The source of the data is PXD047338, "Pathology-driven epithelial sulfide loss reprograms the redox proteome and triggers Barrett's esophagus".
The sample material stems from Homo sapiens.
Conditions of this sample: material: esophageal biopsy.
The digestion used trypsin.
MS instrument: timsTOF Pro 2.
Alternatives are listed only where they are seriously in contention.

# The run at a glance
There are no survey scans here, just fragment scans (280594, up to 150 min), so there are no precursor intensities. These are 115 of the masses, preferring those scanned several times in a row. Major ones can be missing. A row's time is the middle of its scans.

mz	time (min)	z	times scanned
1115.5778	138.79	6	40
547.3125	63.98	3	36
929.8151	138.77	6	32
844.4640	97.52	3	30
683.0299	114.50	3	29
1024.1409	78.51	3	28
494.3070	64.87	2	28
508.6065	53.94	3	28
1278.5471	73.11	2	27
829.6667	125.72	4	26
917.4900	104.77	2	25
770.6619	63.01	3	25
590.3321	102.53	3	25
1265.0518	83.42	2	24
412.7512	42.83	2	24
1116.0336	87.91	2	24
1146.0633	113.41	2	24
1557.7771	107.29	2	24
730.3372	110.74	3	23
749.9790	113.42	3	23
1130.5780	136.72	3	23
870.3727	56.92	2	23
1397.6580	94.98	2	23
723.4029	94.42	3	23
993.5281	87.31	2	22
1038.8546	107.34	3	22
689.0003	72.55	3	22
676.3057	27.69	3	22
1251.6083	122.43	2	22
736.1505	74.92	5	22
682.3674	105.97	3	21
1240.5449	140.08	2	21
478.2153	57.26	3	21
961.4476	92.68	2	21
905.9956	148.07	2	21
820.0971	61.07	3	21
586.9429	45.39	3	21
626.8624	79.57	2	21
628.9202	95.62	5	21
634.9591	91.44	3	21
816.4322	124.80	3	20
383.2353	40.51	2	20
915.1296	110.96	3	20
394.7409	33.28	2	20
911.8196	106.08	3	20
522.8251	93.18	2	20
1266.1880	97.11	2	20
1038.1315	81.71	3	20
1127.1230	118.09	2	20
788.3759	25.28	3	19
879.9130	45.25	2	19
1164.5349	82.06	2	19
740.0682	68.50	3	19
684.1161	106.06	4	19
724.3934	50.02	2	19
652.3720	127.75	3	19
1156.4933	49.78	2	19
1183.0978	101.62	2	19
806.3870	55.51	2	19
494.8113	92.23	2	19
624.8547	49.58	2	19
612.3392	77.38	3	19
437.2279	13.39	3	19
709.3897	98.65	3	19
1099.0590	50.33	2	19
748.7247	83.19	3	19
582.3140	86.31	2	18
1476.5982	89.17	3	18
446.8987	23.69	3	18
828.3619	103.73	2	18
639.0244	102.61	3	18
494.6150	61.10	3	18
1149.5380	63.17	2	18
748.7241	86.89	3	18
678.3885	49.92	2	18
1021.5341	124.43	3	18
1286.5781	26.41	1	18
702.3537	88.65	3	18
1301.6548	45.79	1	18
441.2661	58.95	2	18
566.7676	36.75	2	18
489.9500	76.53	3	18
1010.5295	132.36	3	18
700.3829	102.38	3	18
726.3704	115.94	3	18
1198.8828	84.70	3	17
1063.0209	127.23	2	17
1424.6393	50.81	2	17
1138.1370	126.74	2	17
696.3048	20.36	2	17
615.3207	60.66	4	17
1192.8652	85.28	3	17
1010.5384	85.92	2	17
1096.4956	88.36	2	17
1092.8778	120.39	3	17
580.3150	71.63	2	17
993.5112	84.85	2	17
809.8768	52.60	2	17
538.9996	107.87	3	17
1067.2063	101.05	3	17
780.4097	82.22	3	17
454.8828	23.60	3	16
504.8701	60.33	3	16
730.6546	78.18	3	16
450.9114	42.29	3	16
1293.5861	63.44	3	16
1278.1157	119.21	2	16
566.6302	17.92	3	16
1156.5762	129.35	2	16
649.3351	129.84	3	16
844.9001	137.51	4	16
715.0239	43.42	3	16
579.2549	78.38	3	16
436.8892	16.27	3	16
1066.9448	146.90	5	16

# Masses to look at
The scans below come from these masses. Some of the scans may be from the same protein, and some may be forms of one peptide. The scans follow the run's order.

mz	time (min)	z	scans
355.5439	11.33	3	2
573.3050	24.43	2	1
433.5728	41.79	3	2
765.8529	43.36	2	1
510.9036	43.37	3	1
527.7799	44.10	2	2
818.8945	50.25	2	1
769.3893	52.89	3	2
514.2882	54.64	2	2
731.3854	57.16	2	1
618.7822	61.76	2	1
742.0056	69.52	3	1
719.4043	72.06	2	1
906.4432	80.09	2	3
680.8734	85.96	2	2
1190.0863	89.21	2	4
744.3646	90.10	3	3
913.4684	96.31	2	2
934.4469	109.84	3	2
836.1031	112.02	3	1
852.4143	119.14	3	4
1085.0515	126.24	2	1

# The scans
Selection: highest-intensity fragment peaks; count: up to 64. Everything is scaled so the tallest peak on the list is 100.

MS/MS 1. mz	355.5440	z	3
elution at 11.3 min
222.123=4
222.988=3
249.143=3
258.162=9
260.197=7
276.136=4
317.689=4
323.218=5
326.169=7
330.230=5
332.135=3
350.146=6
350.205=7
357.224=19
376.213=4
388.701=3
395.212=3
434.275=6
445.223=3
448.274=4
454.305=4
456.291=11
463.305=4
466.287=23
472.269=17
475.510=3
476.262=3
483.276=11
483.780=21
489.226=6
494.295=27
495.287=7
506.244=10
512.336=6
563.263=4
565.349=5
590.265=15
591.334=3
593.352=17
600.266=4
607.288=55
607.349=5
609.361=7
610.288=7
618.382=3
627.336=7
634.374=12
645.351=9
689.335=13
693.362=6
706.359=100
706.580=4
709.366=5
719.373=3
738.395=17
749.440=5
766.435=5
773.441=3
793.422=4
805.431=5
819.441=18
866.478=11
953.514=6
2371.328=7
Peak assignments:
593.352: b5
472.269: y4
456.291: b4
866.478: y7
483.276: y8++
260.197: y2
805.431: b7
591.334: y5-H2O
Peptide: VVTRHPDLK
Confidence: 90%

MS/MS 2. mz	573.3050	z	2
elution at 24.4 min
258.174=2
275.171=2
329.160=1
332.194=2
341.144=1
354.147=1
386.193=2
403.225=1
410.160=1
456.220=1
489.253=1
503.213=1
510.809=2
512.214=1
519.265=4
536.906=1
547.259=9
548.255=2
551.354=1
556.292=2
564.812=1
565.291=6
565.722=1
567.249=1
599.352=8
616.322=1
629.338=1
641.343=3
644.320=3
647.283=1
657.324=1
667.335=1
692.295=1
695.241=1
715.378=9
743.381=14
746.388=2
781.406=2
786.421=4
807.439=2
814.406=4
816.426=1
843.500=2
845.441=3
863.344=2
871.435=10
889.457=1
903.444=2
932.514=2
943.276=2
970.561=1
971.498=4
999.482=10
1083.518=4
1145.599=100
Peak assignments:
1145.599: p
743.381: b7
871.435: b9
999.482: b10
547.259: b5
599.352: y6
519.265: a5
814.406: b8
786.421: a8
971.498: a10
644.320: b6
332.194: y3
275.171: y2
616.322: a6
329.160: b3
403.225: y4
Peptide: GRDAFPVAGQK
Confidence: 99%

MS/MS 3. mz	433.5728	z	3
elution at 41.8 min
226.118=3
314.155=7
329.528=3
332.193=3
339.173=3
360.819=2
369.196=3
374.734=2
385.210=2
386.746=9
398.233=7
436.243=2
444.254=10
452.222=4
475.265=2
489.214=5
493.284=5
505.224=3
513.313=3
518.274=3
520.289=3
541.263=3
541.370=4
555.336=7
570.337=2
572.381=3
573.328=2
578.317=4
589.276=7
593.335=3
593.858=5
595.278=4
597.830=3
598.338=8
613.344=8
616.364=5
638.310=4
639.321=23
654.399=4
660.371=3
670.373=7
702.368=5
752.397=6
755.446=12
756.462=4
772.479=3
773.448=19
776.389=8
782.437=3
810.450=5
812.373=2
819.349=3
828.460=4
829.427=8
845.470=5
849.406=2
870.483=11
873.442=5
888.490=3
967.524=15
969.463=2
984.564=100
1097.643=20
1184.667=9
Peak assignments:
984.564: y8
1097.643: y9
967.524: y8-NH3
755.446: y6-NH3
870.483: y7-NH3
444.254: y7++
386.746: y6++
1184.667: y10
555.336: y4-NH3
654.399: y5-NH3
541.263: internal-PDTVQ
772.479: y6
Peptide: NSLPDTVQIRR
Confidence: 99%

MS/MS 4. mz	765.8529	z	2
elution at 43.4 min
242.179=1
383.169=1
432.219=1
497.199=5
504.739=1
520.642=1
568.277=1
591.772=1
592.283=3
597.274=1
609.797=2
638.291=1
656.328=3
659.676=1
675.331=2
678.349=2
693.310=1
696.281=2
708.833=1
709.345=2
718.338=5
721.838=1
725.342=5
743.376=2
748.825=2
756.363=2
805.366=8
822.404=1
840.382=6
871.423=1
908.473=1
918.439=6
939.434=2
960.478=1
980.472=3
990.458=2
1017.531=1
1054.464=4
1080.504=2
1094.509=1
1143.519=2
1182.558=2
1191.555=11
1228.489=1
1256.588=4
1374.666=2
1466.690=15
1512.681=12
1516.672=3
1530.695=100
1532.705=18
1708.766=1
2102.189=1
Peak assignments:
1530.695: p
725.342: y5
1054.464: y8
1182.558: y9
939.434: y7
990.458: y8-CH4SO
597.274: y4
708.833: y11++
Peptide: NSFKDVDQM(ox)FQR
Confidence: 90%

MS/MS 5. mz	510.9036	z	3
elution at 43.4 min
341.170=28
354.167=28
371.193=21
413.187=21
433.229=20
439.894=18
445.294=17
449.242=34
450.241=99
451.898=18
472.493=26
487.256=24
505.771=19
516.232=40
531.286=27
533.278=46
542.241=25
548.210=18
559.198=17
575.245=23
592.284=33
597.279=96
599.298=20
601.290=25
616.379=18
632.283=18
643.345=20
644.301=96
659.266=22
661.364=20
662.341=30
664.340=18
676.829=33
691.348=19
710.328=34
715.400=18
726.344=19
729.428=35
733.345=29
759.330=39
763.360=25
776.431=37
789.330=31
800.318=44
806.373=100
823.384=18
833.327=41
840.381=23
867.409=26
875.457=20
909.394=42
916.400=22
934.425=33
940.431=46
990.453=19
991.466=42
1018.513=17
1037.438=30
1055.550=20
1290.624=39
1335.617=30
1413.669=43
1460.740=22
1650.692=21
Peak assignments:
806.373: b7
450.241: y3
597.279: y4
934.425: b8
592.284: b5
789.330: b7-NH3
1037.438: y8-NH3
575.245: b5-NH3
840.381: y6
916.400: b8-H2O
433.229: y3-NH3
691.348: b6
Peptide: NSFKDVDQM(ox)FQR
Confidence: 90%

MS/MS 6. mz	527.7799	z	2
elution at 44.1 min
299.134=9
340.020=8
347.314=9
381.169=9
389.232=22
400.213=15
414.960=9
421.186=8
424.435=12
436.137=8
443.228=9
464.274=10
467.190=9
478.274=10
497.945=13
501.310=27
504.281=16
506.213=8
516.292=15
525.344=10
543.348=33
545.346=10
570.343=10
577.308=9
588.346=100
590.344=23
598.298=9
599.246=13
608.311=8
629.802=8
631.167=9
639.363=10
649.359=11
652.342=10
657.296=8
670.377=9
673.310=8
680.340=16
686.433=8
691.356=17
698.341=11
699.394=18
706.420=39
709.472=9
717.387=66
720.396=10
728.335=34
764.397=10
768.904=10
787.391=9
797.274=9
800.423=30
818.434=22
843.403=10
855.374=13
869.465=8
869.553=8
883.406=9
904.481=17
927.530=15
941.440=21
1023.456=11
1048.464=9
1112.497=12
Peak assignments:
706.420: y6
543.348: y5
525.344: y5-H2O
869.465: y7
Peptide: GGAYYPVTVK
Confidence: 80%

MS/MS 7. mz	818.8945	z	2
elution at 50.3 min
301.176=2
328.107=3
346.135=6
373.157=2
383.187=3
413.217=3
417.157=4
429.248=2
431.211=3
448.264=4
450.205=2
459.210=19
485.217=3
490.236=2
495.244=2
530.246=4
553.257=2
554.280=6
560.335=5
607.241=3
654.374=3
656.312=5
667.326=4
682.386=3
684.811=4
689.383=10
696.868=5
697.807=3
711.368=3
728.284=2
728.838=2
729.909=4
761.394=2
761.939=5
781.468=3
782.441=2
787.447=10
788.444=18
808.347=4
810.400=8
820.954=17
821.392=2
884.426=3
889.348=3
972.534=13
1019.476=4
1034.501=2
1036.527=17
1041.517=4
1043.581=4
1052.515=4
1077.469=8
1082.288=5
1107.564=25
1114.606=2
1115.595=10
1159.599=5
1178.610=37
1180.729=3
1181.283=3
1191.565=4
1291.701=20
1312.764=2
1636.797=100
Peak assignments:
1636.797: p
1178.610: y11
1107.564: y10
1291.701: y12
459.210: b4
788.444: y7
1036.527: y9
972.534: y9-CH4SO
689.383: y6
810.400: p-NH3++
1077.469: b10
554.280: y10++
560.335: y5
530.246: b5
431.211: a4
761.394: y14++
1114.606: y11-CH4SO
429.248: y4-H2O
Peptide: DTELAATM(ox)VELGKDK
Confidence: 90%

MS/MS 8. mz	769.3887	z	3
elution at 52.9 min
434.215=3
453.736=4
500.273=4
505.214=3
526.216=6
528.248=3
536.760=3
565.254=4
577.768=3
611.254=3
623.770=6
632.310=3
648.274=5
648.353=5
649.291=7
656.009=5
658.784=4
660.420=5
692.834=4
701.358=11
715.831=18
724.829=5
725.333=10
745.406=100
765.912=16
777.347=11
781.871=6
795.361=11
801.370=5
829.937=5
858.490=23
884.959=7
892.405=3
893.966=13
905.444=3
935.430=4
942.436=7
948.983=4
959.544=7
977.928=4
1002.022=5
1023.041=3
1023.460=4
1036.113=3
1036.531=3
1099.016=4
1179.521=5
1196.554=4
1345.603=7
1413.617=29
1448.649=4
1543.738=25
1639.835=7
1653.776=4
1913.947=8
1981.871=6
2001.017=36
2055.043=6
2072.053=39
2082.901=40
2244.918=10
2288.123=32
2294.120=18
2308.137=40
Peak assignments:
745.406: y7
2072.053: y19
2001.017: y18
1543.738: b14-H2O
858.490: y8
715.831: b13-H2O++
701.358: y13++
777.347: b7
1913.947: y17
649.291: b6
1639.835: y15-H2O
884.959: y16-NH3++
959.544: y9
2055.043: y19-NH3
648.353: y6
724.829: b13++
692.834: y13-NH3++
948.983: y17-NH3++
1448.649: b13
1036.531: y19++
905.444: b8
Peptide: SFASQQQKPEDTTIPSTELAK
Confidence: 99%

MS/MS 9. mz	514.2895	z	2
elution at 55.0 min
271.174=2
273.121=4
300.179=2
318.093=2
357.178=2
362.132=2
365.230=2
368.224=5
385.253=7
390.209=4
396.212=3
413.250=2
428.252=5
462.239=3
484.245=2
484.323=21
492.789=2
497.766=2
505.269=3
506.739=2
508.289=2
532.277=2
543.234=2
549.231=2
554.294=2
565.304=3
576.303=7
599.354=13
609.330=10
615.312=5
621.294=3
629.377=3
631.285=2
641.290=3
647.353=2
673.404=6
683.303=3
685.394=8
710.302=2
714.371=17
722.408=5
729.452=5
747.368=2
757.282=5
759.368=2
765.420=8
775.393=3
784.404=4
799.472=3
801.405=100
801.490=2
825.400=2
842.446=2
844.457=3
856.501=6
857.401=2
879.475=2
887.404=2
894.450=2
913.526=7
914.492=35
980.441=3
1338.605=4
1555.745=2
Peak assignments:
801.405: y7
914.492: y8
484.323: y4
714.371: y6
599.354: y5
385.253: y3
368.224: y3-NH3
271.174: y2-NH3
318.093: internal-SDD
300.179: y5++
Peptide: ILSDDVPIR
Confidence: 99%

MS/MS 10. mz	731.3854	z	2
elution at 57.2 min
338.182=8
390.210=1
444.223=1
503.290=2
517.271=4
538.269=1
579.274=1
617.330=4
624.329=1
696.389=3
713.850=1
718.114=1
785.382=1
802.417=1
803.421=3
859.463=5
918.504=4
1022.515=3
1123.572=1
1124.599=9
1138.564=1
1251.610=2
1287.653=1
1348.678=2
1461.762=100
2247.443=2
Compared with scan 9, this peptide measures about 434.19 Da heavier. Moved by the same mass, divided by the ion's charge: that scan's y4 to 918.504 (y7 here), y5++ to 517.271 (y8++ here), y8 to 1348.678 (y11 here).
Peak assignments:
1461.762: p
1124.599: b10
338.182: y2
918.504: y7
517.271: y8++
1348.678: y11
802.417: y6-NH3
1287.653: b11
Peptide: ILSDDVPIRDYR
Confidence: 90%

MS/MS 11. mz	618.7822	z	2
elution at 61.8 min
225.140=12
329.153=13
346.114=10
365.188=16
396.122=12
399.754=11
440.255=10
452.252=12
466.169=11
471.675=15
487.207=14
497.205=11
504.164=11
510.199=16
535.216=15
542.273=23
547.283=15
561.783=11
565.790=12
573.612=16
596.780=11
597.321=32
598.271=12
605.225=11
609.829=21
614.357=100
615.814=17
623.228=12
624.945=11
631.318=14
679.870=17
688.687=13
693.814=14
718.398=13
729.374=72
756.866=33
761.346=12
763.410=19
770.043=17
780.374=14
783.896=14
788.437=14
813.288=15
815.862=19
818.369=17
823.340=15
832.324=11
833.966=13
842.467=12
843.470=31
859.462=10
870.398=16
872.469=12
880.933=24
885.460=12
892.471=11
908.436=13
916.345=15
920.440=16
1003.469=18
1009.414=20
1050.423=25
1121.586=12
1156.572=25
Peak assignments: -
Peptide: not identified

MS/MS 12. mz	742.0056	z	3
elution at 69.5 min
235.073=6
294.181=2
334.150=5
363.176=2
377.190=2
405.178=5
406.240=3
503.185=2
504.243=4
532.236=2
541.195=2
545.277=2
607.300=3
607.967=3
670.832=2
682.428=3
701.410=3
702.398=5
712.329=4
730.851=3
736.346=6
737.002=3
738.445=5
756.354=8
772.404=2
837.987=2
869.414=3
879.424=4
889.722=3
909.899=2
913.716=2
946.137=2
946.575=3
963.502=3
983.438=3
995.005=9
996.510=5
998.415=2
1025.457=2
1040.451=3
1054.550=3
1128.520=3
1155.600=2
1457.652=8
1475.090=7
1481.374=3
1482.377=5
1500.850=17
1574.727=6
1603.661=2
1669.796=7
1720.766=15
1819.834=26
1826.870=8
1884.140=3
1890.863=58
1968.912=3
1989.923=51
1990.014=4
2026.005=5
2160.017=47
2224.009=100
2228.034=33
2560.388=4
Peak assignments:
2224.009: p
1890.863: y17
1989.923: y18
1819.834: y16
1720.766: y15
1826.870: y17-CH4SO
756.354: y6
235.073: b2
405.178: b4
504.243: b5
1054.550: y9
1155.600: y10
294.181: y2
Peptide: SM(ox)VAVM(ox)DSDTTGKLGFEEFK
Confidence: 90%

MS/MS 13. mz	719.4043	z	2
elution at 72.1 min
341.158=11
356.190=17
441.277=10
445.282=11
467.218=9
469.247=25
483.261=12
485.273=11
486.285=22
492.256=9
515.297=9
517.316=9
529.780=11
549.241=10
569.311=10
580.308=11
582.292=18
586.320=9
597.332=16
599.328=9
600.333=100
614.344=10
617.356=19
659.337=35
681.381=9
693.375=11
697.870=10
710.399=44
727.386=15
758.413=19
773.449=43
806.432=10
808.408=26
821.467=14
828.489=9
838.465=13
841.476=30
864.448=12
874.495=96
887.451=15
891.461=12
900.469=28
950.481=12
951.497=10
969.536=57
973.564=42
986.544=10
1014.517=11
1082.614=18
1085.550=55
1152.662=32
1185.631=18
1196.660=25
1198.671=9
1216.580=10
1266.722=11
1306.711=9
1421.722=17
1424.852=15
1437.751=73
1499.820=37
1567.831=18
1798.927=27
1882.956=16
Peak assignments:
600.333: y6
969.536: y9
710.399: p-H2O++
841.476: y8
1196.660: y11
1082.614: y10
356.190: b3
597.332: b5
838.465: b7
580.308: b5-NH3
485.273: y9++
1306.711: b12
Peptide: LQNLQLQPGN(deam)AKL
Confidence: 80%

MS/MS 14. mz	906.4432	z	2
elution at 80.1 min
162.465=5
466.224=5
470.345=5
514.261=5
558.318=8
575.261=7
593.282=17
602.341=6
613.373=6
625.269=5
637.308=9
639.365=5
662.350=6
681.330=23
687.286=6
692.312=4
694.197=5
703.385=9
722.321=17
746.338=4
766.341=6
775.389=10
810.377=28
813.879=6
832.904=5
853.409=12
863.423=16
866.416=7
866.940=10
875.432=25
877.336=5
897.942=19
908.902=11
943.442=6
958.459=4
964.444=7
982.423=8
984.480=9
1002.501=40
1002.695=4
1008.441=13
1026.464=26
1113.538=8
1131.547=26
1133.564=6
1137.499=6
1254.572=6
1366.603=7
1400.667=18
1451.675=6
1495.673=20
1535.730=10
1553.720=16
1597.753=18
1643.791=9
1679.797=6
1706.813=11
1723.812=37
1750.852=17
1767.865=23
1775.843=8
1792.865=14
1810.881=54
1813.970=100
Peak assignments: -
Peptide: no peptide assigned

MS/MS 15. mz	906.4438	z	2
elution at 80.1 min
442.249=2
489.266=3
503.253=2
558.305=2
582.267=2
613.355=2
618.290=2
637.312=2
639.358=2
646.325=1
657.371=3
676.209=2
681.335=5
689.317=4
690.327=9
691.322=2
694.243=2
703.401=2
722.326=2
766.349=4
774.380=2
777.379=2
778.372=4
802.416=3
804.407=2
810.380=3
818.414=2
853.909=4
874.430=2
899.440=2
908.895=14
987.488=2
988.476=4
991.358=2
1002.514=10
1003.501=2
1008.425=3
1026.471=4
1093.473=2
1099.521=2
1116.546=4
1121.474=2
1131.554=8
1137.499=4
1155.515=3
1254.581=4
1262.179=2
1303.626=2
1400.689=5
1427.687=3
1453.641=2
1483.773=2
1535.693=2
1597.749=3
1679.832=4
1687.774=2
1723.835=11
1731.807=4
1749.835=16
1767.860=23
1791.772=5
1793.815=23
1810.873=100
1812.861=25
Peak assignments:
1002.514: y9
1131.554: y10
681.335: b6
810.380: b7
489.266: y4
1597.749: y14
818.414: y7
582.267: b5
703.401: y6
Peptide: TITLEVEPSDTIENVK plus an aluminium ion in place of three protons (+23.958 Da), site not determined
Confidence: 40%

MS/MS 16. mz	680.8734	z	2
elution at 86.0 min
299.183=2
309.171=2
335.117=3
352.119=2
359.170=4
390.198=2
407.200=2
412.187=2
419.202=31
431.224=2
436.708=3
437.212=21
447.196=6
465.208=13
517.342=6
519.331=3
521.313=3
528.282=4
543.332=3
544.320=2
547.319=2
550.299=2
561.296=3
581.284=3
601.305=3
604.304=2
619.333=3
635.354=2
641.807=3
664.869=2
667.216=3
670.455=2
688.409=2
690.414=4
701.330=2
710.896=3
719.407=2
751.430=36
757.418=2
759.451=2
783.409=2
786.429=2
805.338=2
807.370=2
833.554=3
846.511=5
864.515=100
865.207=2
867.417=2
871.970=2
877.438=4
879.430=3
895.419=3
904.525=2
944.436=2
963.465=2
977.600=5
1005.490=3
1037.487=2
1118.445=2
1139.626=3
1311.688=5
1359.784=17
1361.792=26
Peak assignments: -
Peptide: not identified

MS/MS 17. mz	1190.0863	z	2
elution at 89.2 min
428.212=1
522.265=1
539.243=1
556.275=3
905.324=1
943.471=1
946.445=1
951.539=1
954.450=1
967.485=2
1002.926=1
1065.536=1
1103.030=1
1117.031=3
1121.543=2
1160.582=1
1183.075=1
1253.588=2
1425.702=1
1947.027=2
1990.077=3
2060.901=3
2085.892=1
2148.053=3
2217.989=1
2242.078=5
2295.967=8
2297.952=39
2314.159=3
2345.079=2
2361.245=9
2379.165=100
Peak assignments:
2379.165: p
2242.078: b21-H2O
556.275: b5
1121.543: b21-H2O++
967.485: y18-H2O++
1253.588: y11
1425.702: y13
539.243: b5-NH3
428.212: b4
Peptide: LNEAQPSTIATSM(ox)RDSLIDSLT
Confidence: 60%

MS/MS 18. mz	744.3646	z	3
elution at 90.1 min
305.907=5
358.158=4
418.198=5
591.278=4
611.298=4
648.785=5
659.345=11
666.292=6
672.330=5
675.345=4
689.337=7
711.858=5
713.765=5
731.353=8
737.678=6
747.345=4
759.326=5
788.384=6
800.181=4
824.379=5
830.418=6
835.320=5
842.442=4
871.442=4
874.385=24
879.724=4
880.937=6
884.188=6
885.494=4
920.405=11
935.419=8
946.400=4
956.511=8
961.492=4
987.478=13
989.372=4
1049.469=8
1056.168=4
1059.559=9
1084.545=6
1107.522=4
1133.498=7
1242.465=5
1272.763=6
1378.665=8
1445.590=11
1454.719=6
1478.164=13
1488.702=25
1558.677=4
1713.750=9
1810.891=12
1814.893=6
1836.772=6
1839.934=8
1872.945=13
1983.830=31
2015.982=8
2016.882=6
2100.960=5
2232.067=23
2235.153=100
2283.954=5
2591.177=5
Peak assignments:
659.345: y6
935.419: y8
788.384: y7
880.937: y15++
1454.719: y13-CH4SO
418.198: y4
2100.960: y18-NH3
358.158: b3
Peptide: IDEINKELNQVM(ox)EQLGDAR
Confidence: 90%
Likely interfering peptide: HSTGGTNKDYADGAISM(ox)NFLDSYFSQK, charge 4, m/z 743.33; its peaks: y5 672.330, y7 874.385, y8 987.478, b18 1836.772, b19 1983.830

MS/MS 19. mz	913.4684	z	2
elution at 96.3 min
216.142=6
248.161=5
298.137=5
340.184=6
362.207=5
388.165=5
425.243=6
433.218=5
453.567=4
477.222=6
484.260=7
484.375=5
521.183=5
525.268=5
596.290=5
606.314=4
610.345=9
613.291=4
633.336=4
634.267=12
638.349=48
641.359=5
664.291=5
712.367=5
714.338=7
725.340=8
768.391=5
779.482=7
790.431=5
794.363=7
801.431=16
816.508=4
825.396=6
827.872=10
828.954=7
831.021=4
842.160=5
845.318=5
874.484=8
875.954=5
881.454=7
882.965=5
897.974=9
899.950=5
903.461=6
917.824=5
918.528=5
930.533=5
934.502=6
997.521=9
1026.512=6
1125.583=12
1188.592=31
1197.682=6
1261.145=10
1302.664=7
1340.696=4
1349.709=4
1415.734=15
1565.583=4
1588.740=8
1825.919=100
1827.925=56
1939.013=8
Peak assignments:
638.349: b6
1188.592: y11
1415.734: y13
477.222: y4
340.184: internal-PEI
298.137: b3
248.161: y2
362.207: y3
525.268: b5
790.431: y7
1349.709: b13
Peptide: APEINLPGPM(ox)SLIDNTK
Confidence: 99%

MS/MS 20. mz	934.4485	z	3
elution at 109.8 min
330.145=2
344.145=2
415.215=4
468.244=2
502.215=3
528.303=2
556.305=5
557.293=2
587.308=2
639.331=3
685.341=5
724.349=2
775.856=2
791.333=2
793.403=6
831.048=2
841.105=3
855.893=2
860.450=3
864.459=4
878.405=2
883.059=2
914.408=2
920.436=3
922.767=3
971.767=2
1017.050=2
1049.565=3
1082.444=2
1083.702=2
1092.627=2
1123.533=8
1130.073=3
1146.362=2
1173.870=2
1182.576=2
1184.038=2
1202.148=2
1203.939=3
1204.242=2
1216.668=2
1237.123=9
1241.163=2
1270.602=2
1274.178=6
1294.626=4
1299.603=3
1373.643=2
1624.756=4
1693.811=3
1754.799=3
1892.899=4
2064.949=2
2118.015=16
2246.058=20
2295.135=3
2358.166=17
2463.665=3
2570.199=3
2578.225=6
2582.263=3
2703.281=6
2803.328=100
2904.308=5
Peak assignments:
2246.058: y20
1123.533: y20++
793.403: y7
556.305: b5
685.341: b6
864.459: y8
1624.756: b14
2570.199: y23-NH3
860.450: y16++
2295.135: y21-CH4SO
1299.603: b23++
468.244: y9++
528.303: y5-NH3
Peptide: VDDLLESYM(ox)GIRDTELAATM(ox)VELGK
Confidence: 90%

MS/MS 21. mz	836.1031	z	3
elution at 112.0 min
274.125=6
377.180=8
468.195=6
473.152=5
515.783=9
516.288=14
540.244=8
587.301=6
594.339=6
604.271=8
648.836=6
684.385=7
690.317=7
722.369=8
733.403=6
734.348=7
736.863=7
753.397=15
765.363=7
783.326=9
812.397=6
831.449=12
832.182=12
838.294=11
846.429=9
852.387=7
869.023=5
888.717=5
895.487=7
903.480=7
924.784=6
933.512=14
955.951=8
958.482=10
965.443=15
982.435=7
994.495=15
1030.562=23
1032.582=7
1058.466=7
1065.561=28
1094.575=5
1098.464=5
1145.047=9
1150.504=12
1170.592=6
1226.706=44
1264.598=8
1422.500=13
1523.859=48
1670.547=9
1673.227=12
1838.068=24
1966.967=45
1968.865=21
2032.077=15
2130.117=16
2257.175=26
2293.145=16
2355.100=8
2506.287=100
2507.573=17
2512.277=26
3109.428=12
Peak assignments:
2506.287: p
1523.859: y14
1226.706: y11
1065.561: y19++
1030.562: y9
2130.117: y19
965.443: b8-H2O
753.397: y20+++
933.512: y8
1150.504: b10-NH3
783.326: b6
515.783: y9++
540.244: b4
377.180: b3
733.403: y6
Peptide: TFQYQDSLPSLPVPSLEESLKK
Confidence: 90%

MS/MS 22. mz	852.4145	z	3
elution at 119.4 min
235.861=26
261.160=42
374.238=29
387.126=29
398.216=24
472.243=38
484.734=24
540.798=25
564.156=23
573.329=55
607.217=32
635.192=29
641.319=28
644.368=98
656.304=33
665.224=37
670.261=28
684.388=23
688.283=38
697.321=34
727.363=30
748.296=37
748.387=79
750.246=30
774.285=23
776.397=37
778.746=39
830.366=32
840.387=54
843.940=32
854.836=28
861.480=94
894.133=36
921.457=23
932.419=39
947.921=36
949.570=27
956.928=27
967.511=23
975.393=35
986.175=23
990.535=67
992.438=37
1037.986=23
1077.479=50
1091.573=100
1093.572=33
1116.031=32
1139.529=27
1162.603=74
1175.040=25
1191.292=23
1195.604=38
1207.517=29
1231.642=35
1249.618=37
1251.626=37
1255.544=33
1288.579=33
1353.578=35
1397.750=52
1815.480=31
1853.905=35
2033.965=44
Peak assignments:
1091.573: y9
644.368: b6
861.480: y7
748.387: y6
1162.603: y10
990.535: y8
573.329: b5
261.160: b2
1249.618: y11
947.921: y17-NH3++
1231.642: y11-H2O
1288.579: b12-H2O
374.238: y3
1207.517: b11
1139.529: y21-NH3++
Peptide: LFAQLAGDDM(ox)EVSATELM(ox)NILNK
Confidence: 90%

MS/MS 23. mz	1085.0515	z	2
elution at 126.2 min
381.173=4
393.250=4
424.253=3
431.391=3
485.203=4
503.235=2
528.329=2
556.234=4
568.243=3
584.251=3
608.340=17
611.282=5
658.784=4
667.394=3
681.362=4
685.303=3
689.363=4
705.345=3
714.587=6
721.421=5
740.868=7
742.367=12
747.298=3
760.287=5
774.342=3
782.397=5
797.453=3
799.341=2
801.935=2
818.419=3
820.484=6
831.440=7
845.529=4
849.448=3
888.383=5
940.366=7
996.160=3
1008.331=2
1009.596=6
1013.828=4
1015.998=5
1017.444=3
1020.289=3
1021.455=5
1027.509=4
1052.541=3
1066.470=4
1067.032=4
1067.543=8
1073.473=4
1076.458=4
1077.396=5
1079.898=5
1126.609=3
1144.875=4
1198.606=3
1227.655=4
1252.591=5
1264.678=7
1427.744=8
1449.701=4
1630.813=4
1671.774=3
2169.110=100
Peak assignments:
2169.110: p
608.340: y5
742.367: b7
1427.744: y12
1264.678: y11
820.484: y7
611.282: b6-H2O
721.421: y6
393.250: y3
1017.444: b9-NH3
Peptide: NLEGSQIYEDSIVLQSVFK
Confidence: 90%

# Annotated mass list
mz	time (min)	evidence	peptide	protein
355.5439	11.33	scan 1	VVTRHPDLK	CAPNS1
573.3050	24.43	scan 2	GRDAFPVAGQK	RAD23A
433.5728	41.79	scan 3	NSLPDTVQIRR	EIF6
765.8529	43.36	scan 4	NSFKDVDQM(ox)FQR	GBP2
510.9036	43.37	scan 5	NSFKDVDQM(ox)FQR	GBP2
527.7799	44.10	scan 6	GGAYYPVTVK (uncertain)	MCCC2, if the peptide is right
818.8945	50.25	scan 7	DTELAATM(ox)VELGKDK	GIPC1
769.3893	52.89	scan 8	SFASQQQKPEDTTIPSTELAK	PSMD8
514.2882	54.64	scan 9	ILSDDVPIR	RAD23A
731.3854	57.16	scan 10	ILSDDVPIRDYR	RAD23A
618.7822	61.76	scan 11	unlabelled	-
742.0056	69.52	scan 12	SM(ox)VAVM(ox)DSDTTGKLGFEEFK	CAPNS1
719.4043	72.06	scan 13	LQNLQLQPGN(deam)AKL (uncertain)	SCP2, if the peptide is right
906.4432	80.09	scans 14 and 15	TITLEVEPSDTIENVK, carrying an aluminium ion in place of three protons (+23.958 Da) at an undetermined site (only a guess)	UBA52 (or a close relative), if the peptide is right
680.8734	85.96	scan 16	unlabelled	-
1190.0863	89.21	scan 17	LNEAQPSTIATSM(ox)RDSLIDSLT (uncertain)	EIF6, if the peptide is right
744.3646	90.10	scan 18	IDEINKELNQVM(ox)EQLGDAR	SMC1A
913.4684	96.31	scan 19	APEINLPGPM(ox)SLIDNTK	GBP2
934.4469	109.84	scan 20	VDDLLESYM(ox)GIRDTELAATM(ox)VELGK	GIPC1
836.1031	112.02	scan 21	TFQYQDSLPSLPVPSLEESLKK	CROT
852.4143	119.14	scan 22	LFAQLAGDDM(ox)EVSATELM(ox)NILNK	CAPNS1
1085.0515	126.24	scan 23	NLEGSQIYEDSIVLQSVFK	SMARCA2

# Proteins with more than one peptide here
- Scans 1, 12 and 22: 3 peptides of Calpain small subunit 1 (CAPNS1, P04632). These scans cover residues 104-135 and 146-165 of its 268 residues.
- Scans 2, 9 and 10: 3 peptides of UV excision repair protein RAD23 homolog A (RAD23A, P54725). These scans cover residues 37-47 and 54-65 of its 363 residues.
- Scans 4, 5 and 19: 2 peptides of Guanylate-binding protein 2 (GBP2, P32456). These scans cover residues 2-18 and 369-380 of its 591 residues.
- Scans 7 and 20: 2 peptides of PDZ domain-containing protein GIPC1 (GIPC1, O14908). These scans cover residues 268-294 of its 333 residues.